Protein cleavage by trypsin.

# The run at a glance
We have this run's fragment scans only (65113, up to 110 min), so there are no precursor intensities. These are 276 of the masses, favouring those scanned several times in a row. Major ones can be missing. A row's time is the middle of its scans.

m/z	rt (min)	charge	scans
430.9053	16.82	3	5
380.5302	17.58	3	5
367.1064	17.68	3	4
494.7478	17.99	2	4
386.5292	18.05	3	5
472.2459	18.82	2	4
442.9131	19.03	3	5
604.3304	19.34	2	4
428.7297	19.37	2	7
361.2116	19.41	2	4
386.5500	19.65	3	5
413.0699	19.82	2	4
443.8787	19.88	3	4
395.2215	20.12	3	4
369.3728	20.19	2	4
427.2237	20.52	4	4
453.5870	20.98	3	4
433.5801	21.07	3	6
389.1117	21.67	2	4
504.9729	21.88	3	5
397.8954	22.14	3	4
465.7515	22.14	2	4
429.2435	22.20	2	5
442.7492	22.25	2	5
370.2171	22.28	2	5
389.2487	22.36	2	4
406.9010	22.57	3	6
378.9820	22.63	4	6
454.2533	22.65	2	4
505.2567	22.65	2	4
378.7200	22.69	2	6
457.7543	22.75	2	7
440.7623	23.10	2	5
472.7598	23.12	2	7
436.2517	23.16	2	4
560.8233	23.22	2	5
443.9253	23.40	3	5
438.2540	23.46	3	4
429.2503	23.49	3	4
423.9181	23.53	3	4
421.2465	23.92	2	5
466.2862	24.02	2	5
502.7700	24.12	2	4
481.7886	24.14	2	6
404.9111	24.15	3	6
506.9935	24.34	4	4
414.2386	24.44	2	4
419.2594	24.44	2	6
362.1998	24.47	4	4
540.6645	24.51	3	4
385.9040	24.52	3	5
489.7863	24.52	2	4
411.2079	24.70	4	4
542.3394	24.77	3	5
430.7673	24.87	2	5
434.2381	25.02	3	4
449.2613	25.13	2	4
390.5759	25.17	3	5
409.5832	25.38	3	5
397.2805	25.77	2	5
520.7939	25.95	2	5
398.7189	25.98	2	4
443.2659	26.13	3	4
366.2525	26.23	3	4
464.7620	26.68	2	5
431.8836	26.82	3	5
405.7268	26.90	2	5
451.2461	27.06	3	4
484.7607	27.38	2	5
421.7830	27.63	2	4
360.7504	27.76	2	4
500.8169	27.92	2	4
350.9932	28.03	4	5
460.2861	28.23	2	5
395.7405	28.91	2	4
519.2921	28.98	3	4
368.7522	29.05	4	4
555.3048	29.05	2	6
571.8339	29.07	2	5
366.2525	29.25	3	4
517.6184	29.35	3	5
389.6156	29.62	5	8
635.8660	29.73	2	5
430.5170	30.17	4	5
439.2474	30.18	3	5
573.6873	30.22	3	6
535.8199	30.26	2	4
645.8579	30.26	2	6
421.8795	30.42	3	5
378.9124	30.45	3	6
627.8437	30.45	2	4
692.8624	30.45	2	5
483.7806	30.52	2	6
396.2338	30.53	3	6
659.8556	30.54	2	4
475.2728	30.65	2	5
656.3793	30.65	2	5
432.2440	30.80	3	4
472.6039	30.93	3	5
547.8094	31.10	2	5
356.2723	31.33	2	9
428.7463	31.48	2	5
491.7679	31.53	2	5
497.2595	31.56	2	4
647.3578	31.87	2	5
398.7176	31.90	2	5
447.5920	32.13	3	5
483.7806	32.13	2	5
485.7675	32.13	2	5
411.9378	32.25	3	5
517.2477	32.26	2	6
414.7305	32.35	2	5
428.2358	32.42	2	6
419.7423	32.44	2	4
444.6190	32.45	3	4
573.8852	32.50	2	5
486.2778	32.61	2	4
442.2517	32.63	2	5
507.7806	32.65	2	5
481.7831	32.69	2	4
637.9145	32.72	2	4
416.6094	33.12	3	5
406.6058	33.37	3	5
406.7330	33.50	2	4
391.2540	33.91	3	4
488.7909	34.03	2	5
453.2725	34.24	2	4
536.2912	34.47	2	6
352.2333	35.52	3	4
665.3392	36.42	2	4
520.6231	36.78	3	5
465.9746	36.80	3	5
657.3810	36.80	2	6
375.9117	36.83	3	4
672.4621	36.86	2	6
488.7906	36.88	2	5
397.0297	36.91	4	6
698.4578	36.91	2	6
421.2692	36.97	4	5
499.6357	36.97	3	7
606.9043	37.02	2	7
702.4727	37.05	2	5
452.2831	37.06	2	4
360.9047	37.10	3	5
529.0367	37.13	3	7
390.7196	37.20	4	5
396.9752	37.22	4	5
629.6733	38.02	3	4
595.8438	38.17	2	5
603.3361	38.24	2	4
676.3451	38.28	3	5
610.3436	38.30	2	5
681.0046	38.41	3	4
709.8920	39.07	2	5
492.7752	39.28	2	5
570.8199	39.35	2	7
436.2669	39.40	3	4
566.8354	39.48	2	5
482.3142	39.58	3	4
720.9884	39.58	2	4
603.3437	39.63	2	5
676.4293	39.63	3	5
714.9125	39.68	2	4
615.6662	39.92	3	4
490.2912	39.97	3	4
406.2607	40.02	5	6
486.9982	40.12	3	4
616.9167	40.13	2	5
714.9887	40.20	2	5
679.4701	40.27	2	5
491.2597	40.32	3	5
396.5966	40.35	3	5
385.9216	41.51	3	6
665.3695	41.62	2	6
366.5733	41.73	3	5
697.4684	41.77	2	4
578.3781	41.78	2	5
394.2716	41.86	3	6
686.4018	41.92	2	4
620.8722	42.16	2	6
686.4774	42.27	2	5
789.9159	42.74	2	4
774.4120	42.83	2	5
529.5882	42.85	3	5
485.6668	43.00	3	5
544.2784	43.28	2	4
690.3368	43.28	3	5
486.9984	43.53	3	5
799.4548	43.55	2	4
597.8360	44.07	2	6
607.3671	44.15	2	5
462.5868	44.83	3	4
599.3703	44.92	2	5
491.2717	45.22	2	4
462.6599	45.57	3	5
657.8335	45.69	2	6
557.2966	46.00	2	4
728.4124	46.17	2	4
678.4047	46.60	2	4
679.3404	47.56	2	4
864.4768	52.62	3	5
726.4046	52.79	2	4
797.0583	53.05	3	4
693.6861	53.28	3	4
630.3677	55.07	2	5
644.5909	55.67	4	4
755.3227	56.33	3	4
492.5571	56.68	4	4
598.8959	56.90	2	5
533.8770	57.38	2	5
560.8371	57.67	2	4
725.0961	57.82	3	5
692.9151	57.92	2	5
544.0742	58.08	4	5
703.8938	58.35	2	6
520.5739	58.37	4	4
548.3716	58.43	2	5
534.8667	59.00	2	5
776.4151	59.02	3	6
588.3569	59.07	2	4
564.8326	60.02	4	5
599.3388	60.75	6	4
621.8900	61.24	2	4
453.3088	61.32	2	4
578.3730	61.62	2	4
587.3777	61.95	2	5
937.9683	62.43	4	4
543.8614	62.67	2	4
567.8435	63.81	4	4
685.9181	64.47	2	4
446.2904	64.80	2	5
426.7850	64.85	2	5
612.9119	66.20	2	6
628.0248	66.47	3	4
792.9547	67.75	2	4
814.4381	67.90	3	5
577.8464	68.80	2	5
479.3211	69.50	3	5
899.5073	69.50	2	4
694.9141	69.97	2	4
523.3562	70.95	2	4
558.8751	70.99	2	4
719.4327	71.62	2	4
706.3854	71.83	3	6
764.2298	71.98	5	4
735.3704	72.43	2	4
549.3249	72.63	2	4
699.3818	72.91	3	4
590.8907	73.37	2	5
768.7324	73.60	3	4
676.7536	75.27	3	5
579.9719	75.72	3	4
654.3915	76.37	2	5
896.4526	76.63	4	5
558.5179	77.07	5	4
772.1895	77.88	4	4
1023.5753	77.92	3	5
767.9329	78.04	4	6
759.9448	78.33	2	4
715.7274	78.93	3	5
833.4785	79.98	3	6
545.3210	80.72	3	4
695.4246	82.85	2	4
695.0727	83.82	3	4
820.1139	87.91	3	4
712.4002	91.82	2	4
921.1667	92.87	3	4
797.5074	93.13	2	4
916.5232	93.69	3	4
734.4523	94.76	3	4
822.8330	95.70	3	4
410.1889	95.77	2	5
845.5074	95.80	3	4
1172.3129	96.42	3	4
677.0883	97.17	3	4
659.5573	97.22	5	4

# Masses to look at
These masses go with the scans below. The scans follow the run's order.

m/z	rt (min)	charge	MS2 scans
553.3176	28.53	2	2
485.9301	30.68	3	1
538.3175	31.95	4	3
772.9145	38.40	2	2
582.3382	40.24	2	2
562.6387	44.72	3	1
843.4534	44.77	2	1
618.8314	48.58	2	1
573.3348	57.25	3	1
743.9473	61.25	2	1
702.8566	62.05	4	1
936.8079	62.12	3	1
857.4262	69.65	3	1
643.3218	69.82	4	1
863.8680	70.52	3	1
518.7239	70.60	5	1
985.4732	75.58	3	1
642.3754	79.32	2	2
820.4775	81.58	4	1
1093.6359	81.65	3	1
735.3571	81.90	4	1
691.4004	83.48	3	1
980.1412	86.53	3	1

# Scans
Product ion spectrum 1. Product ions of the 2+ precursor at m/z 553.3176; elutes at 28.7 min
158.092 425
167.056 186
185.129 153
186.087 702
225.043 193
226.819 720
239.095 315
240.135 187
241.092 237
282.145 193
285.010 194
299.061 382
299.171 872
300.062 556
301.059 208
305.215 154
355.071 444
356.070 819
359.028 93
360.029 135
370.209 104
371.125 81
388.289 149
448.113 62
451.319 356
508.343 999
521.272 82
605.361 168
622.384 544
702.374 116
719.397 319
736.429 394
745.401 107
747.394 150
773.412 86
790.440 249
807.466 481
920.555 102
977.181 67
Candidate peptides:
#1 NALANNGK[+304.2071] (very high, 99%)
Fragment matches:
158.092 425 a(2)
167.056 186 n/a
185.129 153 internal AL
186.087 702 b(2)
225.043 193 n/a
226.819 720 n/a
239.095 315 n/a
240.135 187 n/a
241.092 237 n/a
282.145 193 b(3)-NH3
285.010 194 n/a
299.061 382 n/a
299.171 872 b(3)
300.062 556 n/a
301.059 208 n/a
305.215 154 intact tag
355.071 444 n/a
356.070 819 n/a
359.028 93 n/a
360.029 135 n/a
370.209 104 b(4)
371.125 81 n/a
388.289 149 n/a
448.113 62 n/a
451.319 356 y(1)
508.343 999 y(2)
521.272 82 n/a
605.361 168 y(3)-NH3
622.384 544 y(3)
702.374 116 n/a
719.397 319 y(4)-NH3
736.429 394 y(4)
745.401 107 n/a
747.394 150 n/a
773.412 86 n/a
790.440 249 y(5)-NH3
807.466 481 y(5)
920.555 102 y(6)
977.181 67 n/a

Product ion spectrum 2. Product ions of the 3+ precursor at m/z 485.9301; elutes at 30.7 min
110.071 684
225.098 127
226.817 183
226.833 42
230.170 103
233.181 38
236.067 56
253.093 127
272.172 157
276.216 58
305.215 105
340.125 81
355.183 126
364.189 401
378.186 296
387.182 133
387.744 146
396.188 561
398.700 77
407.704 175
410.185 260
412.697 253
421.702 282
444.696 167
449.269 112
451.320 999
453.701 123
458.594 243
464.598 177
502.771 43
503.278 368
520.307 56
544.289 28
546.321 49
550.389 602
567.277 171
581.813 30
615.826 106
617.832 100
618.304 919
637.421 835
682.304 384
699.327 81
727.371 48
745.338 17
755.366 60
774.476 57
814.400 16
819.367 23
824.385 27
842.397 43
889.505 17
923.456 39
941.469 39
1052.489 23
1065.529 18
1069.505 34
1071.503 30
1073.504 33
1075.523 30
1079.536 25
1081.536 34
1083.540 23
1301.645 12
Candidate peptides:
#1 [+304.2071]-M[+15.9949]DDHSVK[+304.2071] (very high, 99%)
Fragment matches:
110.071 684 imm. H
225.098 127 internal HS
226.817 183 n/a
226.833 42 n/a
230.170 103 n/a
233.181 38 n/a
236.067 56 n/a
253.093 127 internal DH
272.172 157 n/a
276.216 58 n/a
305.215 105 intact tag
340.125 81 internal DHS
355.183 126 n/a
364.189 401 n/a
378.186 296 n/a
387.182 133 n/a
387.744 146 y(4)^2+
396.188 561 n/a
398.700 77 n/a
407.704 175 n/a
410.185 260 b(4)^2+
412.697 253 n/a
421.702 282 n/a
444.696 167 b(5)-H2O^2+
449.269 112 n/a
451.320 999 y(1)
453.701 123 b(5)^2+
458.594 243 n/a
464.598 177 precursor-CH4SO^3+
502.771 43 y(6)^2+
503.278 368 b(2)-CH4SO
520.307 56 n/a
544.289 28 n/a
546.321 49 n/a
550.389 602 y(2)
567.277 171 b(2)
581.813 30 n/a
615.826 106 n/a
617.832 100 n/a
618.304 919 b(3)-CH4SO
637.421 835 y(3)
682.304 384 b(3)
699.327 81 n/a
727.371 48 n/a
745.338 17 n/a
755.366 60 b(4)-CH4SO
774.476 57 y(4)
814.400 16 n/a
819.367 23 b(4)
824.385 27 n/a
842.397 43 b(5)-CH4SO
889.505 17 y(5)
923.456 39 n/a
941.469 39 b(6)-CH4SO
1052.489 23 n/a
1065.529 18 n/a
1069.505 34 n/a
1071.503 30 n/a
1073.504 33 n/a
1075.523 30 n/a
1079.536 25 n/a
1081.536 34 n/a
1083.540 23 n/a
1301.645 12 n/a

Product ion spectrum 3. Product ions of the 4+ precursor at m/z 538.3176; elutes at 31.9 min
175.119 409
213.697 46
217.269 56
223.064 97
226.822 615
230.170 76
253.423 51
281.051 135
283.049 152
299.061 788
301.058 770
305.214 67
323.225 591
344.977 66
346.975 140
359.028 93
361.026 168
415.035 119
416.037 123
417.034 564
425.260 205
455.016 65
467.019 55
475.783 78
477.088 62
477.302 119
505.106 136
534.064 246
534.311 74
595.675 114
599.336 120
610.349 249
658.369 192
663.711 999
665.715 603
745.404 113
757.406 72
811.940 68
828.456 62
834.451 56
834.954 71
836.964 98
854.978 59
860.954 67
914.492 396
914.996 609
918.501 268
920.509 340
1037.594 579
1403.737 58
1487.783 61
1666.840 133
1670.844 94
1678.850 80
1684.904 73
Candidate peptides: no peptide assigned

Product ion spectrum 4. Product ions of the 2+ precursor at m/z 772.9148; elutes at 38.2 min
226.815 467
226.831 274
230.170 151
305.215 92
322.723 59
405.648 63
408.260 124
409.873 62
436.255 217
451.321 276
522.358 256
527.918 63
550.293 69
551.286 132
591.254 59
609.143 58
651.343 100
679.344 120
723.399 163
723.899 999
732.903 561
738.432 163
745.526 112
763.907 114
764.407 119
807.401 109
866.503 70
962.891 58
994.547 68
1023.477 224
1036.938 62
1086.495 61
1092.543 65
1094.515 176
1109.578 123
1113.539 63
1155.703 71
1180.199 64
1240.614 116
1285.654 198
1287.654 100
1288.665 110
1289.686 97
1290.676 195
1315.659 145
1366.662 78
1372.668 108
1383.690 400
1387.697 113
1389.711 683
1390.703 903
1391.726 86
Candidate peptides:
#1 [+304.2071]-MNEQSQ[+0.9840]AK[+304.2071] (very high, 98%)
Fragment matches:
226.815 467 n/a
226.831 274 n/a
230.170 151 n/a
305.215 92 intact tag
322.723 59 n/a
405.648 63 n/a
408.260 124 a(1)
409.873 62 n/a
436.255 217 b(1)
451.321 276 y(1)
522.358 256 y(2)
527.918 63 n/a
550.293 69 b(2)
551.286 132 n/a
591.254 59 n/a
609.143 58 n/a
651.343 100 a(3)
679.344 120 b(3)
723.399 163 n/a
723.899 999 n/a
732.903 561 n/a
738.432 163 y(4)
745.526 112 n/a
763.907 114 precursor-H2O^2+
764.407 119 precursor-NH3^2+
807.401 109 b(4)
866.503 70 n/a
962.891 58 n/a
994.547 68 n/a
1023.477 224 b(6)
1036.938 62 n/a
1086.495 61 n/a
1092.543 65 y(7)-NH3
1094.515 176 b(7)
1109.578 123 y(7)
1113.539 63 n/a
1155.703 71 n/a
1180.199 64 n/a
1240.614 116 n/a
1285.654 198 n/a
1287.654 100 n/a
1288.665 110 n/a
1289.686 97 n/a
1290.676 195 n/a
1315.659 145 n/a
1366.662 78 n/a
1372.668 108 n/a
1383.690 400 n/a
1387.697 113 n/a
1389.711 683 n/a
1390.703 903 n/a
1391.726 86 n/a

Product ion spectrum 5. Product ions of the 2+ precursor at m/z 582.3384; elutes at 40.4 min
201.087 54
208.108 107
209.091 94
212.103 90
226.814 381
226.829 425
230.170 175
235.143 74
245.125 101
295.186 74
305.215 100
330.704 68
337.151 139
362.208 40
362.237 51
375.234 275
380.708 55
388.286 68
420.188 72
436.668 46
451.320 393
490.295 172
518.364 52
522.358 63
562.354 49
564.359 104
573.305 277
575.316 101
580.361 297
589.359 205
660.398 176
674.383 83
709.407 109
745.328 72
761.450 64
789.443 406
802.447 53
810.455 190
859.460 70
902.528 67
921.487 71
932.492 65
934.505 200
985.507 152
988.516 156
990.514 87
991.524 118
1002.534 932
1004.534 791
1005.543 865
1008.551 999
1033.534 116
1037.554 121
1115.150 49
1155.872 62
Candidate peptides:
#1 [+304.2071]-GQVAELSR (very high, 99%)
Fragment matches:
201.087 54 n/a
208.108 107 n/a
209.091 94 n/a
212.103 90 n/a
226.814 381 n/a
226.829 425 n/a
230.170 175 n/a
235.143 74 n/a
245.125 101 y(2)-NH3
295.186 74 n/a
305.215 100 intact tag
330.704 68 n/a
337.151 139 n/a
362.208 40 n/a
362.237 51 b(1)
375.234 275 y(3)
380.708 55 n/a
388.286 68 n/a
420.188 72 n/a
436.668 46 n/a
451.320 393 n/a
490.295 172 b(2)
518.364 52 n/a
522.358 63 n/a
562.354 49 n/a
564.359 104 n/a
573.305 277 n/a
575.316 101 y(5)
580.361 297 n/a
589.359 205 b(3)
660.398 176 b(4)
674.383 83 y(6)
709.407 109 n/a
745.328 72 n/a
761.450 64 a(5)
789.443 406 b(5)
802.447 53 y(7)
810.455 190 n/a
859.460 70 n/a
902.528 67 b(6)
921.487 71 n/a
932.492 65 n/a
934.505 200 n/a
985.507 152 n/a
988.516 156 n/a
990.514 87 n/a
991.524 118 n/a
1002.534 932 n/a
1004.534 791 n/a
1005.543 865 n/a
1008.551 999 n/a
1033.534 116 n/a
1037.554 121 n/a
1115.150 49 n/a
1155.872 62 n/a

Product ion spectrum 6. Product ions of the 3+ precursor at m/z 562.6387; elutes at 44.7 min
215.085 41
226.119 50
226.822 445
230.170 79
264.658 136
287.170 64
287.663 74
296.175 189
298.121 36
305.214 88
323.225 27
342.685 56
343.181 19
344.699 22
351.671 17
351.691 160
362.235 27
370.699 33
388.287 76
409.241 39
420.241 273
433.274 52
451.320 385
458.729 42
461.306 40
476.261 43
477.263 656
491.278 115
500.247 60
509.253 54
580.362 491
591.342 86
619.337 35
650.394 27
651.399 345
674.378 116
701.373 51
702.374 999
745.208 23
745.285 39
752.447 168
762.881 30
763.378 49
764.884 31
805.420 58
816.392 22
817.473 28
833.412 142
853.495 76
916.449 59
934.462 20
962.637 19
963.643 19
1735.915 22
Candidate peptides:
#1 [+304.2071]-DGPQMTTAEK[+304.2071] (very high, 99%)
Fragment matches:
215.085 41 n/a
226.119 50 internal PQ
226.822 445 n/a
230.170 79 n/a
264.658 136 n/a
287.170 64 n/a
287.663 74 n/a
296.175 189 n/a
298.121 36 n/a
305.214 88 intact tag
323.225 27 n/a
342.685 56 n/a
343.181 19 n/a
344.699 22 n/a
351.671 17 n/a
351.691 160 n/a
362.235 27 n/a
370.699 33 n/a
388.287 76 n/a
409.241 39 n/a
420.241 273 b(1)
433.274 52 n/a
451.320 385 y(1)
458.729 42 n/a
461.306 40 n/a
476.261 43 n/a
477.263 656 b(2)
491.278 115 n/a
500.247 60 n/a
509.253 54 n/a
580.362 491 y(2)
591.342 86 n/a
619.337 35 n/a
650.394 27 n/a
651.399 345 y(3)
674.378 116 a(4)
701.373 51 n/a
702.374 999 b(4)
745.208 23 n/a
745.285 39 n/a
752.447 168 y(4)
762.881 30 n/a
763.378 49 n/a
764.884 31 n/a
805.420 58 a(5)
816.392 22 b(5)-NH3
817.473 28 n/a
833.412 142 b(5)
853.495 76 y(5)
916.449 59 b(6)-H2O
934.462 20 b(6)
962.637 19 n/a
963.643 19 n/a
1735.915 22 n/a

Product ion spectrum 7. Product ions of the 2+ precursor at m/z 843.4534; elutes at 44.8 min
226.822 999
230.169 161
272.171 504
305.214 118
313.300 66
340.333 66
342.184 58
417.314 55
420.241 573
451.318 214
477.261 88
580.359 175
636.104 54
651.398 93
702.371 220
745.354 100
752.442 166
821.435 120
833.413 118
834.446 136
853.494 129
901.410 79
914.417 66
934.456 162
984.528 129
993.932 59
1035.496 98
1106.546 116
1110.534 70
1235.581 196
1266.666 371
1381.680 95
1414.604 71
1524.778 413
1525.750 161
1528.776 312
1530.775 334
Same neutral mass as scan 6, in a different charge state and at about the same time. Recurring here: scan 6's b(4), b(5), b(6), y(1), y(2), y(3), y(4) and y(5).
Candidate peptides:
#1 [+304.2071]-DGPQMTTAEK[+304.2071] (very high, 99%)
Fragment matches:
226.822 999 n/a
230.169 161 n/a
272.171 504 n/a
305.214 118 intact tag
313.300 66 n/a
340.333 66 n/a
342.184 58 n/a
417.314 55 n/a
420.241 573 b(1)
451.318 214 y(1)
477.261 88 b(2)
580.359 175 y(2)
636.104 54 n/a
651.398 93 y(3)
702.371 220 b(4)
745.354 100 n/a
752.442 166 y(4)
821.435 120 n/a
833.413 118 b(5)
834.446 136 precursor-H2O^2+
853.494 129 y(5)
901.410 79 n/a
914.417 66 n/a
934.456 162 b(6)
984.528 129 y(6)
993.932 59 n/a
1035.496 98 b(7)
1106.546 116 b(8)
1110.534 70 n/a
1235.581 196 b(9)
1266.666 371 y(9)
1381.680 95 n/a
1414.604 71 n/a
1524.778 413 n/a
1525.750 161 n/a
1528.776 312 n/a
1530.775 334 n/a

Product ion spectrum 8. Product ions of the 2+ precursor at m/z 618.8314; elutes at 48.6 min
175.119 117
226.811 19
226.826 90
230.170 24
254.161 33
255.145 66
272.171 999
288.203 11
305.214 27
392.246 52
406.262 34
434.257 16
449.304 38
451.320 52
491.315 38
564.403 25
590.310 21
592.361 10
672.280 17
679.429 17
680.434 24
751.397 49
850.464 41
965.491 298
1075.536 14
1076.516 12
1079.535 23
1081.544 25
Candidate peptides:
#1 [+304.2071]-SVEMVDPR (high, 90%)
Fragment matches:
175.119 117 y(1)
226.811 19 n/a
226.826 90 n/a
230.170 24 n/a
254.161 33 y(2)-H2O
255.145 66 y(2)-NH3
272.171 999 y(2)
288.203 11 n/a
305.214 27 intact tag
392.246 52 b(1)
406.262 34 n/a
434.257 16 n/a
449.304 38 n/a
451.320 52 n/a
491.315 38 b(2)
564.403 25 n/a
590.310 21 n/a
592.361 10 a(3)
672.280 17 n/a
679.429 17 n/a
680.434 24 n/a
751.397 49 b(4)
850.464 41 b(5)
965.491 298 b(6)
1075.536 14 n/a
1076.516 12 n/a
1079.535 23 n/a
1081.544 25 n/a

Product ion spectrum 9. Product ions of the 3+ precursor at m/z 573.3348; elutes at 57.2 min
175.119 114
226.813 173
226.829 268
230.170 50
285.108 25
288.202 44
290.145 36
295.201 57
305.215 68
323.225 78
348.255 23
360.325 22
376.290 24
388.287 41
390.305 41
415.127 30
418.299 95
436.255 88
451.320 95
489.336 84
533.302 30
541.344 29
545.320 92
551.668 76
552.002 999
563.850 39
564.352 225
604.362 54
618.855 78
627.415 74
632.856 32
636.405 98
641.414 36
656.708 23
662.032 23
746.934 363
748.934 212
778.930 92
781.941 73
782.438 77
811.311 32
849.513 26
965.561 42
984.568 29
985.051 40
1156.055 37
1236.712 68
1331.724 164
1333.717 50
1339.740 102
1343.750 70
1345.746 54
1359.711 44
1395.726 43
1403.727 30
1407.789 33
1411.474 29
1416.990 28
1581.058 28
Candidate peptides:
#1 [+304.2071]-IAFVNK[+304.2071]M[+15.9949]DR (high, 90%)
Fragment matches:
175.119 114 y(1)
226.813 173 n/a
226.829 268 n/a
230.170 50 n/a
285.108 25 n/a
288.202 44 n/a
290.145 36 y(2)
295.201 57 n/a
305.215 68 intact tag
323.225 78 n/a
348.255 23 n/a
360.325 22 n/a
376.290 24 n/a
388.287 41 n/a
390.305 41 a(1)
415.127 30 n/a
418.299 95 b(1)
436.255 88 n/a
451.320 95 n/a
489.336 84 b(2)
533.302 30 n/a
541.344 29 n/a
545.320 92 n/a
551.668 76 n/a
552.002 999 precursor-CH4SO^3+
563.850 39 n/a
564.352 225 n/a
604.362 54 n/a
618.855 78 n/a
627.415 74 n/a
632.856 32 n/a
636.405 98 b(3)
641.414 36 b(6)^2+
656.708 23 n/a
662.032 23 n/a
746.934 363 n/a
748.934 212 n/a
778.930 92 n/a
781.941 73 n/a
782.438 77 n/a
811.311 32 n/a
849.513 26 b(5)
965.561 42 n/a
984.568 29 n/a
985.051 40 n/a
1156.055 37 n/a
1236.712 68 n/a
1331.724 164 n/a
1333.717 50 n/a
1339.740 102 n/a
1343.750 70 n/a
1345.746 54 n/a
1359.711 44 n/a
1395.726 43 n/a
1403.727 30 n/a
1407.789 33 n/a
1411.474 29 n/a
1416.990 28 n/a
1581.058 28 n/a

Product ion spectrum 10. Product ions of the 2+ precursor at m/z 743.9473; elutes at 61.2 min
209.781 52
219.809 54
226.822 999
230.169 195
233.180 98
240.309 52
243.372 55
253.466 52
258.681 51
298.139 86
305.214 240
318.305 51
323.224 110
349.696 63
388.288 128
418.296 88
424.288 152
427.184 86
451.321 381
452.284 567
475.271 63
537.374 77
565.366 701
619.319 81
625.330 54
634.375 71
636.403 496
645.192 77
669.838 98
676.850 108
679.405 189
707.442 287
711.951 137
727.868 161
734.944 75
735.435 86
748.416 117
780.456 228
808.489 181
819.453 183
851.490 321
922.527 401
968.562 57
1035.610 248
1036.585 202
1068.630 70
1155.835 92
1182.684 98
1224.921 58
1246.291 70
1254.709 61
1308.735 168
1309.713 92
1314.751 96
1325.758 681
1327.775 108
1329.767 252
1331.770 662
Candidate peptides:
#1 [+304.2071]-FLAATNNK[+304.2071] (very high, 99%)
Fragment matches:
209.781 52 n/a
219.809 54 n/a
226.822 999 n/a
230.169 195 n/a
233.180 98 n/a
240.309 52 n/a
243.372 55 n/a
253.466 52 n/a
258.681 51 n/a
298.139 86 n/a
305.214 240 intact tag
318.305 51 n/a
323.224 110 n/a
349.696 63 n/a
388.288 128 n/a
418.296 88 n/a
424.288 152 a(1)
427.184 86 n/a
451.321 381 y(1)
452.284 567 b(1)
475.271 63 n/a
537.374 77 a(2)
565.366 701 b(2)
619.319 81 n/a
625.330 54 n/a
634.375 71 n/a
636.403 496 b(3)
645.192 77 n/a
669.838 98 n/a
676.850 108 n/a
679.405 189 y(3)
707.442 287 b(4)
711.951 137 n/a
727.868 161 n/a
734.944 75 precursor-H2O^2+
735.435 86 precursor-NH3^2+
748.416 117 n/a
780.456 228 y(4)
808.489 181 b(5)
819.453 183 n/a
851.490 321 y(5)
922.527 401 b(6)
968.562 57 n/a
1035.610 248 y(7)
1036.585 202 b(7)
1068.630 70 n/a
1155.835 92 n/a
1182.684 98 n/a
1224.921 58 n/a
1246.291 70 n/a
1254.709 61 n/a
1308.735 168 n/a
1309.713 92 n/a
1314.751 96 n/a
1325.758 681 n/a
1327.775 108 n/a
1329.767 252 n/a
1331.770 662 n/a

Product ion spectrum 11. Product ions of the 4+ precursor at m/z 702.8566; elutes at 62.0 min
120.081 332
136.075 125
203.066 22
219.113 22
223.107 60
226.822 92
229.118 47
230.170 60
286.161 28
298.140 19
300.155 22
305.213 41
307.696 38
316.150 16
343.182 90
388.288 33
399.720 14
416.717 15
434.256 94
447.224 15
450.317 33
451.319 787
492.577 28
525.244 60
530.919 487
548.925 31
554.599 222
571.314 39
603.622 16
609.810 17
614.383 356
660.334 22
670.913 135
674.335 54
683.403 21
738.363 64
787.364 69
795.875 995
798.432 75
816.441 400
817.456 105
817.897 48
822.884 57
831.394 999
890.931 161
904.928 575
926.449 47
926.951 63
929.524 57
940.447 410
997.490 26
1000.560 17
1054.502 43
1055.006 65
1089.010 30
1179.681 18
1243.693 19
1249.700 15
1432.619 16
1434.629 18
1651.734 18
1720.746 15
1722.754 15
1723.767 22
Candidate peptides:
#1 [+304.2071]-EHNFTREEQDAFAIDSYK[+304.2071] (very high, 99%)
Fragment matches:
120.081 332 imm. F
136.075 125 imm. Y
203.066 22 internal DS
219.113 22 internal AF
223.107 60 n/a
226.822 92 n/a
229.118 47 internal ID
230.170 60 n/a
286.161 28 b(2)^2+
298.140 19 internal IDS-H2O
300.155 22 internal AID
305.213 41 intact tag
307.696 38 y(2)^2+
316.150 16 internal IDS
343.182 90 b(3)^2+
388.288 33 n/a
399.720 14 y(4)-H2O^2+
416.717 15 b(4)^2+
434.256 94 b(1)
447.224 15 internal FAID
450.317 33 n/a
451.319 787 y(1)
492.577 28 b(9)^3+
525.244 60 n/a
530.919 487 b(10)^3+
548.925 31 n/a
554.599 222 b(11)^3+
571.314 39 b(2)
603.622 16 b(12)^3+
609.810 17 b(7)^2+
614.383 356 y(2)
660.334 22 n/a
670.913 135 n/a
674.335 54 b(8)^2+
683.403 21 y(3)-H2O
738.363 64 b(9)^2+
787.364 69 b(10)-NH3^2+
795.875 995 b(10)^2+
798.432 75 y(4)-H2O
816.441 400 y(4)
817.456 105 n/a
817.897 48 n/a
822.884 57 b(11)-NH3^2+
831.394 999 b(11)^2+
890.931 161 n/a
904.928 575 b(12)^2+
926.449 47 n/a
926.951 63 n/a
929.524 57 y(5)
940.447 410 b(13)^2+
997.490 26 n/a
1000.560 17 y(6)
1054.502 43 b(15)^2+
1055.006 65 b(15)^2+ isotope
1089.010 30 b(16)-H2O^2+
1179.681 18 n/a
1243.693 19 n/a
1249.700 15 n/a
1432.619 16 n/a
1434.629 18 n/a
1651.734 18 n/a
1720.746 15 n/a
1722.754 15 n/a
1723.767 22 n/a

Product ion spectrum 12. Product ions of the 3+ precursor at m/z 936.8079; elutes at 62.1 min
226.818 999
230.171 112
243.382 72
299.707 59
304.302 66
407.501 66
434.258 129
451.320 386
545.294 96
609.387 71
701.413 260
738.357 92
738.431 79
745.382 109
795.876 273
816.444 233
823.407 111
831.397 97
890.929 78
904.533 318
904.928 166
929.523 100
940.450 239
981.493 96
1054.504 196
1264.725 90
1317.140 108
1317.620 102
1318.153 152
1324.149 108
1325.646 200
Same neutral mass as scan 11, at another charge and at about the same time. Shared peaks include scan 11's b(10)^2+, b(11)^2+, b(12)^2+, b(13)^2+, b(15)^2+, y(1), y(4) and y(5).
Candidate peptides:
#1 [+304.2071]-EHNFTREEQDAFAIDSYK[+304.2071] (very high, 99%)
Fragment matches:
226.818 999 n/a
230.171 112 n/a
243.382 72 n/a
299.707 59 n/a
304.302 66 n/a
407.501 66 n/a
434.258 129 b(1)
451.320 386 y(1)
545.294 96 b(6)^2+
609.387 71 n/a
701.413 260 y(3)
738.357 92 b(9)^2+
738.431 79 n/a
745.382 109 n/a
795.876 273 b(10)^2+
816.444 233 y(4)
823.407 111 n/a
831.397 97 b(11)^2+
890.929 78 n/a
904.533 318 n/a
904.928 166 b(12)^2+
929.523 100 y(5)
940.450 239 b(13)^2+
981.493 96 n/a
1054.504 196 b(15)^2+
1264.725 90 n/a
1317.140 108 n/a
1317.620 102 n/a
1318.153 152 n/a
1324.149 108 n/a
1325.646 200 n/a

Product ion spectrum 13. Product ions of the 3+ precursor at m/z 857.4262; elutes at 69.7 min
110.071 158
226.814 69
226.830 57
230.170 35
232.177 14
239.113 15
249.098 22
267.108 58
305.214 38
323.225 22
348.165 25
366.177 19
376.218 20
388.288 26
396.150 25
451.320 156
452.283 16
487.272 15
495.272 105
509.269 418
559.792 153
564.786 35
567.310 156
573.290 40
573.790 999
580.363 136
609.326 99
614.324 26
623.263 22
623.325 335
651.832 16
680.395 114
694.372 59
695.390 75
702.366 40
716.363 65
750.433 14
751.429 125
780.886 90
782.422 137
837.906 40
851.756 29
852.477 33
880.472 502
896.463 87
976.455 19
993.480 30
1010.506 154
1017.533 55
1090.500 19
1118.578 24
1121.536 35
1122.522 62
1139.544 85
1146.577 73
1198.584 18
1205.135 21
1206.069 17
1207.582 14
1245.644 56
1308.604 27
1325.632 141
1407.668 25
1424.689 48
Candidate peptides:
#1 [+304.2071]-FDIAEHEVWENNSDEK[+304.2071] (very high, 99%)
Fragment matches:
110.071 158 imm. H
226.814 69 n/a
226.830 57 n/a
230.170 35 n/a
232.177 14 n/a
239.113 15 internal EH-CO
249.098 22 internal EH-H2O
267.108 58 internal EH
305.214 38 intact tag
323.225 22 n/a
348.165 25 internal HEV-H2O
366.177 19 internal HEV
376.218 20 n/a
388.288 26 n/a
396.150 25 internal EHE
451.320 156 y(1)
452.283 16 b(1)
487.272 15 n/a
495.272 105 n/a
509.269 418 b(6)^2+
559.792 153 n/a
564.786 35 b(7)-H2O^2+
567.310 156 b(2)
573.290 40 n/a
573.790 999 b(7)^2+
580.363 136 y(2)
609.326 99 n/a
614.324 26 b(8)-H2O^2+
623.263 22 n/a
623.325 335 b(8)^2+
651.832 16 n/a
680.395 114 b(3)
694.372 59 n/a
695.390 75 y(3)
702.366 40 n/a
716.363 65 b(9)^2+
750.433 14 n/a
751.429 125 b(4)
780.886 90 b(10)^2+
782.422 137 y(4)
837.906 40 b(11)^2+
851.756 29 precursor-NH3^3+
852.477 33 a(5)
880.472 502 b(5)
896.463 87 y(5)
976.455 19 n/a
993.480 30 y(6)-NH3
1010.506 154 y(6)
1017.533 55 b(6)
1090.500 19 n/a
1118.578 24 a(7)
1121.536 35 y(7)-H2O
1122.522 62 y(7)-NH3
1139.544 85 y(7)
1146.577 73 b(7)
1198.584 18 n/a
1205.135 21 n/a
1206.069 17 n/a
1207.582 14 n/a
1245.644 56 b(8)
1308.604 27 y(8)-NH3
1325.632 141 y(8)
1407.668 25 y(9)-NH3
1424.689 48 y(9)

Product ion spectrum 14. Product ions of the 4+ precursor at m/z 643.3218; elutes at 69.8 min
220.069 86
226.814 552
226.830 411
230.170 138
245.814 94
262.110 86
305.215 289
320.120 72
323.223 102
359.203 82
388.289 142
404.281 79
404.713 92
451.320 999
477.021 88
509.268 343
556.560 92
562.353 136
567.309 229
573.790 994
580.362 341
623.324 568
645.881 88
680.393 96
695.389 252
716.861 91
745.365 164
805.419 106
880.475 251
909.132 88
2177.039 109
Same neutral mass as scan 13, at another charge and at about the same time. The peaks in common include scan 13's b(3), b(5), b(6)^2+, b(7)^2+, b(8)^2+, y(1), y(2) and y(3).
Candidate peptides:
#1 [+304.2071]-FDIAEHEVWENNSDEK[+304.2071] (very high, 99%)
Fragment matches:
220.069 86 n/a
226.814 552 n/a
226.830 411 n/a
230.170 138 n/a
245.814 94 n/a
262.110 86 n/a
305.215 289 intact tag
320.120 72 n/a
323.223 102 n/a
359.203 82 n/a
388.289 142 n/a
404.281 79 n/a
404.713 92 n/a
451.320 999 y(1)
477.021 88 n/a
509.268 343 b(6)^2+
556.560 92 n/a
562.353 136 y(2)-H2O
567.309 229 b(2)
573.790 994 b(7)^2+
580.362 341 y(2)
623.324 568 b(8)^2+
645.881 88 n/a
680.393 96 b(3)
695.389 252 y(3)
716.861 91 n/a
745.365 164 n/a
805.419 106 n/a
880.475 251 b(5)
909.132 88 n/a
2177.039 109 n/a

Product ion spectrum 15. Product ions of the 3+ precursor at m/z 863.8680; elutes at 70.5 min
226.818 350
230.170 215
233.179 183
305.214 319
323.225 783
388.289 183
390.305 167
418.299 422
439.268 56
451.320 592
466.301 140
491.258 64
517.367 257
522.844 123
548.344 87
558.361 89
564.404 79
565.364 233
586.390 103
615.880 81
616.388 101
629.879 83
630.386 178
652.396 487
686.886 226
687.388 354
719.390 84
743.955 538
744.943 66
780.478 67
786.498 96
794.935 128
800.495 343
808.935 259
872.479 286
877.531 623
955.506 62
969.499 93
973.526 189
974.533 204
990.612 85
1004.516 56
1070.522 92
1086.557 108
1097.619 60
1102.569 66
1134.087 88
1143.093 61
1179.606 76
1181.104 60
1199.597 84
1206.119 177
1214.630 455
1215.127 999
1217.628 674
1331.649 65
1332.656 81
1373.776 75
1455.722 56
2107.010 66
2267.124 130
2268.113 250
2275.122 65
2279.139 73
Candidate peptides:
#1 [+304.2071]-K[+304.2071]GHIAGSINLLPSEIK[+304.2071] (very high, 99%)
Fragment matches:
226.818 350 n/a
230.170 215 n/a
233.179 183 n/a
305.214 319 intact tag
323.225 783 n/a
388.289 183 n/a
390.305 167 n/a
418.299 422 n/a
439.268 56 y(5)^2+
451.320 592 y(1)
466.301 140 b(3)^2+
491.258 64 n/a
517.367 257 n/a
522.844 123 b(4)^2+
548.344 87 n/a
558.361 89 b(5)^2+
564.404 79 y(2)
565.364 233 n/a
586.390 103 n/a
615.880 81 n/a
616.388 101 n/a
629.879 83 n/a
630.386 178 b(7)^2+
652.396 487 n/a
686.886 226 n/a
687.388 354 n/a
719.390 84 n/a
743.955 538 b(9)^2+
744.943 66 n/a
780.478 67 y(4)
786.498 96 n/a
794.935 128 n/a
800.495 343 b(10)^2+
808.935 259 n/a
872.479 286 n/a
877.531 623 y(5)
955.506 62 n/a
969.499 93 n/a
973.526 189 n/a
974.533 204 n/a
990.612 85 y(6)
1004.516 56 n/a
1070.522 92 n/a
1086.557 108 n/a
1097.619 60 n/a
1102.569 66 n/a
1134.087 88 n/a
1143.093 61 n/a
1179.606 76 n/a
1181.104 60 n/a
1199.597 84 n/a
1206.119 177 n/a
1214.630 455 n/a
1215.127 999 n/a
1217.628 674 n/a
1331.649 65 n/a
1332.656 81 n/a
1373.776 75 n/a
1455.722 56 n/a
2107.010 66 n/a
2267.124 130 n/a
2268.113 250 n/a
2275.122 65 n/a
2279.139 73 n/a

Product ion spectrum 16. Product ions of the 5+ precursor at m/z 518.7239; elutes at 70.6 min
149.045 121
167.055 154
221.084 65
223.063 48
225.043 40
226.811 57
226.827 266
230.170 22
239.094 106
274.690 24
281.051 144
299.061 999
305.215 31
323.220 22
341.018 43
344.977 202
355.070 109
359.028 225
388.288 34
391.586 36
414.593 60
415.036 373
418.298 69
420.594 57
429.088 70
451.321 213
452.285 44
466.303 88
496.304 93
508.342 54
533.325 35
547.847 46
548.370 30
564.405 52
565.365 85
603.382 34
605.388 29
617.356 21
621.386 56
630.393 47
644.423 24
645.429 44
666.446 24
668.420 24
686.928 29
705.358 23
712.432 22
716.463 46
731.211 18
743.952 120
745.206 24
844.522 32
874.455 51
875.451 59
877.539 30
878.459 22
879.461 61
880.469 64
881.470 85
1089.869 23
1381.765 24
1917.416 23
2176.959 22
The same neutral mass as scan 15, at another charge and at about the same time. The peaks in common include scan 15's b(3)^2+, b(7)^2+, b(9)^2+, y(1), y(2) and y(5).
Candidate peptides:
#1 [+304.2071]-K[+304.2071]GHIAGSINLLPSEIK[+304.2071] (very high, 99%)
Fragment matches:
149.045 121 n/a
167.055 154 n/a
221.084 65 n/a
223.063 48 n/a
225.043 40 n/a
226.811 57 n/a
226.827 266 n/a
230.170 22 n/a
239.094 106 n/a
274.690 24 n/a
281.051 144 n/a
299.061 999 n/a
305.215 31 intact tag
323.220 22 n/a
341.018 43 n/a
344.977 202 n/a
355.070 109 n/a
359.028 225 n/a
388.288 34 n/a
391.586 36 b(6)^3+
414.593 60 n/a
415.036 373 n/a
418.298 69 n/a
420.594 57 b(7)^3+
429.088 70 n/a
451.321 213 y(1)
452.285 44 n/a
466.303 88 b(3)^2+
496.304 93 b(9)^3+
508.342 54 n/a
533.325 35 n/a
547.847 46 n/a
548.370 30 n/a
564.405 52 y(2)
565.365 85 n/a
603.382 34 n/a
605.388 29 n/a
617.356 21 n/a
621.386 56 b(7)-H2O^2+
630.393 47 b(7)^2+
644.423 24 n/a
645.429 44 n/a
666.446 24 n/a
668.420 24 n/a
686.928 29 b(8)^2+
705.358 23 n/a
712.432 22 n/a
716.463 46 n/a
731.211 18 n/a
743.952 120 b(9)^2+
745.206 24 n/a
844.522 32 n/a
874.455 51 n/a
875.451 59 n/a
877.539 30 y(5)
878.459 22 n/a
879.461 61 n/a
880.469 64 n/a
881.470 85 n/a
1089.869 23 n/a
1381.765 24 n/a
1917.416 23 n/a
2176.959 22 n/a
Probable second peptide in the scan: [+304.2071]-LGLGAQFGGK[+304.2071] [z=3] - y(2) 508.34, y(3) 565.37, b(4) 645.43, y(4) 712.43, b(5) 716.46, b(6) 844.52

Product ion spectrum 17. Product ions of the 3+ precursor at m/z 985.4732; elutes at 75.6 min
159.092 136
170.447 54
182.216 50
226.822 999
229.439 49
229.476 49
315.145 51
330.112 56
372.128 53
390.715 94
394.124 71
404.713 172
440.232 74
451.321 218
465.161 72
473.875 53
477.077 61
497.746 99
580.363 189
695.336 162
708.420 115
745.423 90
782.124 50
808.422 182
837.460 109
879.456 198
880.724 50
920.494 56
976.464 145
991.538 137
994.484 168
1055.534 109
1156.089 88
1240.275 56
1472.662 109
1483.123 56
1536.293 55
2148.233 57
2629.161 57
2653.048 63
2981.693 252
Candidate peptides:
#1 [+304.2071]-EM[+15.9949]NIADYDAELWQAM[+15.9949]EQEK[+304.2071] (very high, 99%)
Fragment matches:
159.092 136 imm. W
170.447 54 n/a
182.216 50 n/a
226.822 999 n/a
229.439 49 n/a
229.476 49 n/a
315.145 51 n/a
330.112 56 n/a
372.128 53 n/a
390.715 94 n/a
394.124 71 internal DYD
404.713 172 n/a
440.232 74 n/a
451.321 218 y(1)
465.161 72 internal ADYD
473.875 53 n/a
477.077 61 n/a
497.746 99 n/a
580.363 189 y(2)
695.336 162 b(3)
708.420 115 y(3)
745.423 90 n/a
782.124 50 n/a
808.422 182 b(4)
837.460 109 y(4)
879.456 198 b(5)
880.724 50 n/a
920.494 56 n/a
976.464 145 b(6)-H2O
991.538 137 y(6)-CH4SO
994.484 168 b(6)
1055.534 109 y(6)
1156.089 88 n/a
1240.275 56 n/a
1472.662 109 b(10)
1483.123 56 n/a
1536.293 55 n/a
2148.233 57 n/a
2629.161 57 n/a
2653.048 63 n/a
2981.693 252 n/a

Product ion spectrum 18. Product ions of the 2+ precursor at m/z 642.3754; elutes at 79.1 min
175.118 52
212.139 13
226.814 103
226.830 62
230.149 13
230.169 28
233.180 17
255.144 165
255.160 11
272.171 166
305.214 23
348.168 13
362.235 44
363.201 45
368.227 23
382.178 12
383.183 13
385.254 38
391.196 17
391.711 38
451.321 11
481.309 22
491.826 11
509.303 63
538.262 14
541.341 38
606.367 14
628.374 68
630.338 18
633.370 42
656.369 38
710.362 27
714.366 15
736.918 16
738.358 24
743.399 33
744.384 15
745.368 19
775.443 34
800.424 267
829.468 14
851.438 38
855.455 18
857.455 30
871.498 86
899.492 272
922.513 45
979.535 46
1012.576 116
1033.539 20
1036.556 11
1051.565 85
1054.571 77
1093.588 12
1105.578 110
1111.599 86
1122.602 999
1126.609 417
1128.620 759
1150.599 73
Candidate peptides:
#1 [+304.2071]-GFFSGVIPR (low, 50%)
#2 [+304.2071]-GFFSGVLPR (low, 50%)
These differ only by I and L, which have the same mass.
Fragment matches for the first candidate:
175.118 52 y(1)
212.139 13 n/a
226.814 103 n/a
226.830 62 n/a
230.149 13 n/a
230.169 28 n/a
233.180 17 n/a
255.144 165 y(2)-NH3
255.160 11 n/a
272.171 166 y(2)
305.214 23 intact tag
348.168 13 n/a
362.235 44 b(1)
363.201 45 n/a
368.227 23 y(3)-NH3
382.178 12 internal FFS
383.183 13 n/a
385.254 38 y(3)
391.196 17 internal FSGV
391.711 38 n/a
451.321 11 n/a
481.309 22 a(2)
491.826 11 n/a
509.303 63 b(2)
538.262 14 n/a
541.341 38 y(5)
606.367 14 n/a
628.374 68 y(6)
630.338 18 n/a
633.370 42 precursor-H2O^2+
656.369 38 b(3)
710.362 27 n/a
714.366 15 n/a
736.918 16 n/a
738.358 24 n/a
743.399 33 b(4)
744.384 15 n/a
745.368 19 n/a
775.443 34 y(7)
800.424 267 b(5)
829.468 14 n/a
851.438 38 n/a
855.455 18 n/a
857.455 30 n/a
871.498 86 a(6)
899.492 272 b(6)
922.513 45 y(8)
979.535 46 n/a
1012.576 116 b(7)
1033.539 20 n/a
1036.556 11 n/a
1051.565 85 n/a
1054.571 77 n/a
1093.588 12 n/a
1105.578 110 n/a
1111.599 86 n/a
1122.602 999 n/a
1126.609 417 n/a
1128.620 759 n/a
1150.599 73 n/a

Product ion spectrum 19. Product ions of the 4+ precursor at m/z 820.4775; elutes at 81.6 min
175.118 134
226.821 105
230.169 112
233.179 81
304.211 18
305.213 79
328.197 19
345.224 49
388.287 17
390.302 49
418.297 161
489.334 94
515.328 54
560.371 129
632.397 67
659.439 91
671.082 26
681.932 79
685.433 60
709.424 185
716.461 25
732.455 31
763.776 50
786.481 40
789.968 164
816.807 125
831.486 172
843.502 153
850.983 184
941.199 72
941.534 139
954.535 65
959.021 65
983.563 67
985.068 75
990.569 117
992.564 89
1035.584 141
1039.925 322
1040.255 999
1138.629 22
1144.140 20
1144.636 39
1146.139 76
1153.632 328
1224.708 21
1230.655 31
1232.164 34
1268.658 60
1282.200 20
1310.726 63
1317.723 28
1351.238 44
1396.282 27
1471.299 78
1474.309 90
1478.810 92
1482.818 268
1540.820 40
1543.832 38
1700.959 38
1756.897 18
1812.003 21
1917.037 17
Candidate peptides:
#1 [+304.2071]-LAAVGDK[+304.2071]VTDK[+304.2071]DYFGTGLGIAVR (very high, 99%)
Fragment matches:
175.118 134 y(1)
226.821 105 n/a
230.169 112 n/a
233.179 81 n/a
304.211 18 n/a
305.213 79 intact tag
328.197 19 y(3)-NH3
345.224 49 y(3)
388.287 17 n/a
390.302 49 a(1)
418.297 161 b(1)
489.334 94 b(2)
515.328 54 y(5)
560.371 129 b(3)
632.397 67 b(7)^2+
659.439 91 b(4)
671.082 26 b(11)^3+
681.932 79 b(8)^2+
685.433 60 y(7)
709.424 185 b(12)^3+
716.461 25 b(5)
732.455 31 b(9)^2+
763.776 50 b(13)^3+
786.481 40 y(8)
789.968 164 b(10)^2+
816.807 125 y(17)^3+
831.486 172 b(6)
843.502 153 y(9)
850.983 184 y(13)^2+
941.199 72 b(19)^3+
941.534 139 b(19)^3+ isotope
954.535 65 y(22)^3+
959.021 65 y(15)^2+
983.563 67 n/a
985.068 75 n/a
990.569 117 y(10)
992.564 89 n/a
1035.584 141 n/a
1039.925 322 n/a
1040.255 999 n/a
1138.629 22 n/a
1144.140 20 n/a
1144.636 39 n/a
1146.139 76 n/a
1153.632 328 y(11)
1224.708 21 y(17)^2+
1230.655 31 n/a
1232.164 34 n/a
1268.658 60 y(12)
1282.200 20 n/a
1310.726 63 y(19)^2+
1317.723 28 b(17)-NH3^2+
1351.238 44 n/a
1396.282 27 n/a
1471.299 78 n/a
1474.309 90 n/a
1478.810 92 n/a
1482.818 268 n/a
1540.820 40 n/a
1543.832 38 n/a
1700.959 38 y(13)
1756.897 18 n/a
1812.003 21 n/a
1917.037 17 y(15)

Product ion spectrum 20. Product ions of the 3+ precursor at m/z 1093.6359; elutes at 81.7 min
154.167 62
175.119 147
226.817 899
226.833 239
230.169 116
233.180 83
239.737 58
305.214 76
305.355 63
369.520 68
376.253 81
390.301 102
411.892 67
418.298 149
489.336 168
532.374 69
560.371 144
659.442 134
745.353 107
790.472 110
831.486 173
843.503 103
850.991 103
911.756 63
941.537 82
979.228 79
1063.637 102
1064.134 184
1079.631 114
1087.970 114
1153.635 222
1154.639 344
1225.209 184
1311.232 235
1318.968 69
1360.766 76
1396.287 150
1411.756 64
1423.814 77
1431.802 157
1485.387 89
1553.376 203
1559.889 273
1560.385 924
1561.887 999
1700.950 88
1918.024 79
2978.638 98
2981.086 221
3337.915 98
Same neutral mass as scan 19, in a different charge state and at about the same time. Recurring here: scan 19's b(3), b(4), b(6), y(1), y(9), y(11), y(13) and y(13)^2+.
Candidate peptides:
#1 [+304.2071]-LAAVGDK[+304.2071]VTDK[+304.2071]DYFGTGLGIAVR (high, 90%)
Fragment matches:
154.167 62 n/a
175.119 147 y(1)
226.817 899 n/a
226.833 239 n/a
230.169 116 n/a
233.180 83 n/a
239.737 58 n/a
305.214 76 intact tag
305.355 63 n/a
369.520 68 n/a
376.253 81 n/a
390.301 102 a(1)
411.892 67 n/a
418.298 149 b(1)
489.336 168 b(2)
532.374 69 a(3)
560.371 144 b(3)
659.442 134 b(4)
745.353 107 n/a
790.472 110 n/a
831.486 173 b(6)
843.503 103 y(9)
850.991 103 y(13)^2+
911.756 63 n/a
941.537 82 n/a
979.228 79 n/a
1063.637 102 b(12)^2+
1064.134 184 b(12)^2+ isotope
1079.631 114 n/a
1087.970 114 precursor-NH3^3+
1153.635 222 y(11)
1154.639 344 n/a
1225.209 184 n/a
1311.232 235 n/a
1318.968 69 n/a
1360.766 76 n/a
1396.287 150 n/a
1411.756 64 n/a
1423.814 77 n/a
1431.802 157 n/a
1485.387 89 n/a
1553.376 203 n/a
1559.889 273 n/a
1560.385 924 n/a
1561.887 999 b(10)-NH3
1700.950 88 y(13)
1918.024 79 n/a
2978.638 98 n/a
2981.086 221 n/a
3337.915 98 n/a

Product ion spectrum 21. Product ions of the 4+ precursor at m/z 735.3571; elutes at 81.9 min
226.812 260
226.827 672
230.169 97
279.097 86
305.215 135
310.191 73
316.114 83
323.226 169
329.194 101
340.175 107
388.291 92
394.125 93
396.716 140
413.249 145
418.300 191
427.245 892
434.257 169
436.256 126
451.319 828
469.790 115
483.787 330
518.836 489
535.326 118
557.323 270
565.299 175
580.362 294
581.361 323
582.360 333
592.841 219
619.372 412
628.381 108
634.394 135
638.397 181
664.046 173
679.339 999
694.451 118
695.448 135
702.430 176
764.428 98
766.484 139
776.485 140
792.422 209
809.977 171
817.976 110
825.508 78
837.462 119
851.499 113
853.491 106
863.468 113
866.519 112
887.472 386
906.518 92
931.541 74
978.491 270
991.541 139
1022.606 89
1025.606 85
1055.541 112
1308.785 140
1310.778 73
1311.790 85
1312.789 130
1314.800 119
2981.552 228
Relative to scan 17, this peptide measures about 16.00 Da lighter. Recurring here: scan 17's y(1), y(2), y(4) and y(6). Moved by the same mass: that scan's b(3) to 679.34, b(4) to 792.42, b(5) to 863.47, b(6) to 978.49.
Candidate peptides:
#1 [+304.2071]-EMNIADYDAELWQAM[+15.9949]EQEK[+304.2071] (very high, 99%)
Fragment matches:
226.812 260 n/a
226.827 672 n/a
230.169 97 n/a
279.097 86 n/a
305.215 135 intact tag
310.191 73 n/a
316.114 83 internal DAE
323.226 169 n/a
329.194 101 n/a
340.175 107 n/a
388.291 92 n/a
394.125 93 internal DYD
396.716 140 n/a
413.249 145 n/a
418.300 191 n/a
427.245 892 n/a
434.257 169 b(1)
436.256 126 n/a
451.319 828 y(1)
469.790 115 n/a
483.787 330 n/a
518.836 489 n/a
535.326 118 n/a
557.323 270 n/a
565.299 175 b(2)
580.362 294 y(2)
581.361 323 n/a
582.360 333 n/a
592.841 219 n/a
619.372 412 n/a
628.381 108 n/a
634.394 135 n/a
638.397 181 n/a
664.046 173 n/a
679.339 999 b(3)
694.451 118 n/a
695.448 135 n/a
702.430 176 n/a
764.428 98 a(4)
766.484 139 n/a
776.485 140 n/a
792.422 209 b(4)
809.977 171 n/a
817.976 110 n/a
825.508 78 n/a
837.462 119 y(4)
851.499 113 n/a
853.491 106 n/a
863.468 113 b(5)
866.519 112 n/a
887.472 386 n/a
906.518 92 n/a
931.541 74 n/a
978.491 270 b(6)
991.541 139 y(6)-CH4SO
1022.606 89 n/a
1025.606 85 n/a
1055.541 112 y(6)
1308.785 140 n/a
1310.778 73 n/a
1311.790 85 n/a
1312.789 130 n/a
1314.800 119 n/a
2981.552 228 n/a

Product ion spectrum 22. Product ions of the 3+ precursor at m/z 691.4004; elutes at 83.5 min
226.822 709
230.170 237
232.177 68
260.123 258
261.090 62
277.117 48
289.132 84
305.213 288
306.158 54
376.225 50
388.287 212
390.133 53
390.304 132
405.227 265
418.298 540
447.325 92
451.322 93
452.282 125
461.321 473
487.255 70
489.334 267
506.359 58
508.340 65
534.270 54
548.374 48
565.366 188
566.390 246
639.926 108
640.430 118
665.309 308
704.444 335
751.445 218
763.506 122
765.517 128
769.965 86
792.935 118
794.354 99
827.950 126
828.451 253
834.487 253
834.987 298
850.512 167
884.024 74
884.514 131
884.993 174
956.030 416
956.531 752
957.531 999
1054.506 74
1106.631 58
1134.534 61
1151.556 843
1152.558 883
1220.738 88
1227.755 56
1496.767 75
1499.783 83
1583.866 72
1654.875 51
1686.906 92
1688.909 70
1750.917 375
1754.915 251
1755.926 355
Candidate peptides:
#1 [+304.2071]-LAK[+304.2071]PLFEMEVMR (very high, 99%)
Fragment matches:
226.822 709 n/a
230.170 237 n/a
232.177 68 n/a
260.123 258 n/a
261.090 62 n/a
277.117 48 n/a
289.132 84 y(2)-NH3
305.213 288 intact tag
306.158 54 y(2)
376.225 50 n/a
388.287 212 n/a
390.133 53 internal EME
390.304 132 a(1)
405.227 265 y(3)
418.298 540 b(1)
447.325 92 n/a
451.322 93 n/a
452.282 125 n/a
461.321 473 b(3)^2+
487.255 70 internal PLFE
489.334 267 b(2)
506.359 58 n/a
508.340 65 n/a
534.270 54 y(4)
548.374 48 n/a
565.366 188 n/a
566.390 246 b(5)^2+
639.926 108 b(6)^2+
640.430 118 b(6)^2+ isotope
665.309 308 y(5)
704.444 335 b(7)^2+
751.445 218 n/a
763.506 122 n/a
765.517 128 n/a
769.965 86 b(8)^2+
792.935 118 n/a
794.354 99 y(6)
827.950 126 y(11)^2+
828.451 253 n/a
834.487 253 b(9)^2+
834.987 298 b(9)^2+ isotope
850.512 167 n/a
884.024 74 b(10)^2+
884.514 131 n/a
884.993 174 n/a
956.030 416 n/a
956.531 752 n/a
957.531 999 n/a
1054.506 74 y(8)
1106.631 58 n/a
1134.534 61 y(9)-NH3
1151.556 843 y(9)
1152.558 883 y(9) isotope
1220.738 88 n/a
1227.755 56 n/a
1496.767 75 n/a
1499.783 83 n/a
1583.866 72 y(10)
1654.875 51 n/a
1686.906 92 n/a
1688.909 70 n/a
1750.917 375 n/a
1754.915 251 n/a
1755.926 355 n/a

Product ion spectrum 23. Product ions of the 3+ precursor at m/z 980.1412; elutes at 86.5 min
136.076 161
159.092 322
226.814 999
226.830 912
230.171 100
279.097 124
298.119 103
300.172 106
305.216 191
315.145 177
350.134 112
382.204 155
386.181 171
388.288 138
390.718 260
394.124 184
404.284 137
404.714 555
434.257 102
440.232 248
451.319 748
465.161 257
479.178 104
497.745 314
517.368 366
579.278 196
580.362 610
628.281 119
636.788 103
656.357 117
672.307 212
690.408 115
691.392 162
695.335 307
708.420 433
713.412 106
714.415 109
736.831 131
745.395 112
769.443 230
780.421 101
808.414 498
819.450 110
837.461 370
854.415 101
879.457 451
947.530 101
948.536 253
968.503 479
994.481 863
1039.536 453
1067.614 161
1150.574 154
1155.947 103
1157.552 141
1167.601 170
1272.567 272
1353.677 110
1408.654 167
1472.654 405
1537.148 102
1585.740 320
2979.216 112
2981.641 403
The same neutral mass as scan 21, in a different charge state, but 5 min later. A modification may sit on another residue here, which would move the fragments between the two sites. The peaks in common include that scan's b(1), y(1), y(2) and y(4).
Candidate peptides:
#1 [+304.2071]-EM[+15.9949]NIADYDAELWQAMEQEK[+304.2071] (very high, 99%)
Fragment matches:
136.076 161 imm. Y
159.092 322 imm. W
226.814 999 n/a
226.830 912 n/a
230.171 100 n/a
279.097 124 internal DY
298.119 103 n/a
300.172 106 internal LW
305.216 191 intact tag
315.145 177 internal WQ
350.134 112 internal ADY
382.204 155 n/a
386.181 171 internal WQA
388.288 138 n/a
390.718 260 n/a
394.124 184 internal DYD
404.284 137 n/a
404.714 555 n/a
434.257 102 b(1)
440.232 248 n/a
451.319 748 y(1)
465.161 257 internal ADYD
479.178 104 internal YDAE
497.745 314 n/a
517.368 366 n/a
579.278 196 n/a
580.362 610 y(2)
628.281 119 n/a
636.788 103 n/a
656.357 117 n/a
672.307 212 n/a
690.408 115 y(3)-H2O
691.392 162 y(3)-NH3
695.335 307 b(3)
708.420 433 y(3)
713.412 106 n/a
714.415 109 n/a
736.831 131 n/a
745.395 112 n/a
769.443 230 n/a
780.421 101 a(4)
808.414 498 b(4)
819.450 110 y(4)-H2O
837.461 370 y(4)
854.415 101 n/a
879.457 451 b(5)
947.530 101 n/a
948.536 253 n/a
968.503 479 y(5)
994.481 863 b(6)
1039.536 453 y(6)
1067.614 161 n/a
1150.574 154 y(7)-NH3
1155.947 103 n/a
1157.552 141 b(7)
1167.601 170 y(7)
1272.567 272 b(8)
1353.677 110 y(8)
1408.654 167 b(10)-CH4SO
1472.654 405 b(10)
1537.148 102 n/a
1585.740 320 b(11)
2979.216 112 n/a
2981.641 403 n/a

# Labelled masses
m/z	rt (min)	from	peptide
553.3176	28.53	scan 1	NALANNGK[+304.2071]
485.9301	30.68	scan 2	[+304.2071]-M[+15.9949]DDHSVK[+304.2071]
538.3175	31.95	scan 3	not assigned
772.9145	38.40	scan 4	[+304.2071]-MNEQSQ[+0.9840]AK[+304.2071]
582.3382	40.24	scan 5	[+304.2071]-GQVAELSR
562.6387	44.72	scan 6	[+304.2071]-DGPQMTTAEK[+304.2071]
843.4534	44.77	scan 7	[+304.2071]-DGPQMTTAEK[+304.2071]
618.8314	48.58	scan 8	[+304.2071]-SVEMVDPR
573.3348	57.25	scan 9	[+304.2071]-IAFVNK[+304.2071]M[+15.9949]DR
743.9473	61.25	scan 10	[+304.2071]-FLAATNNK[+304.2071]
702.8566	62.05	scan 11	[+304.2071]-EHNFTREEQDAFAIDSYK[+304.2071]
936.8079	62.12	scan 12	[+304.2071]-EHNFTREEQDAFAIDSYK[+304.2071]
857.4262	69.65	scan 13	[+304.2071]-FDIAEHEVWENNSDEK[+304.2071]
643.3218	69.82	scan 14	[+304.2071]-FDIAEHEVWENNSDEK[+304.2071]
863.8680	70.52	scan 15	[+304.2071]-K[+304.2071]GHIAGSINLLPSEIK[+304.2071]
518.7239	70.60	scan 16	[+304.2071]-K[+304.2071]GHIAGSINLLPSEIK[+304.2071]
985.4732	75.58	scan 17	[+304.2071]-EM[+15.9949]NIADYDAELWQAM[+15.9949]EQEK[+304.2071]
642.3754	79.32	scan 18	[+304.2071]-GFFSGVIPR (I or L uncertain)
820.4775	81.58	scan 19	[+304.2071]-LAAVGDK[+304.2071]VTDK[+304.2071]DYFGTGLGIAVR
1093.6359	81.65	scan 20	[+304.2071]-LAAVGDK[+304.2071]VTDK[+304.2071]DYFGTGLGIAVR
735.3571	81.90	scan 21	[+304.2071]-EMNIADYDAELWQAM[+15.9949]EQEK[+304.2071]
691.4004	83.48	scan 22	[+304.2071]-LAK[+304.2071]PLFEMEVMR
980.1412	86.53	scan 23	[+304.2071]-EM[+15.9949]NIADYDAELWQAMEQEK[+304.2071]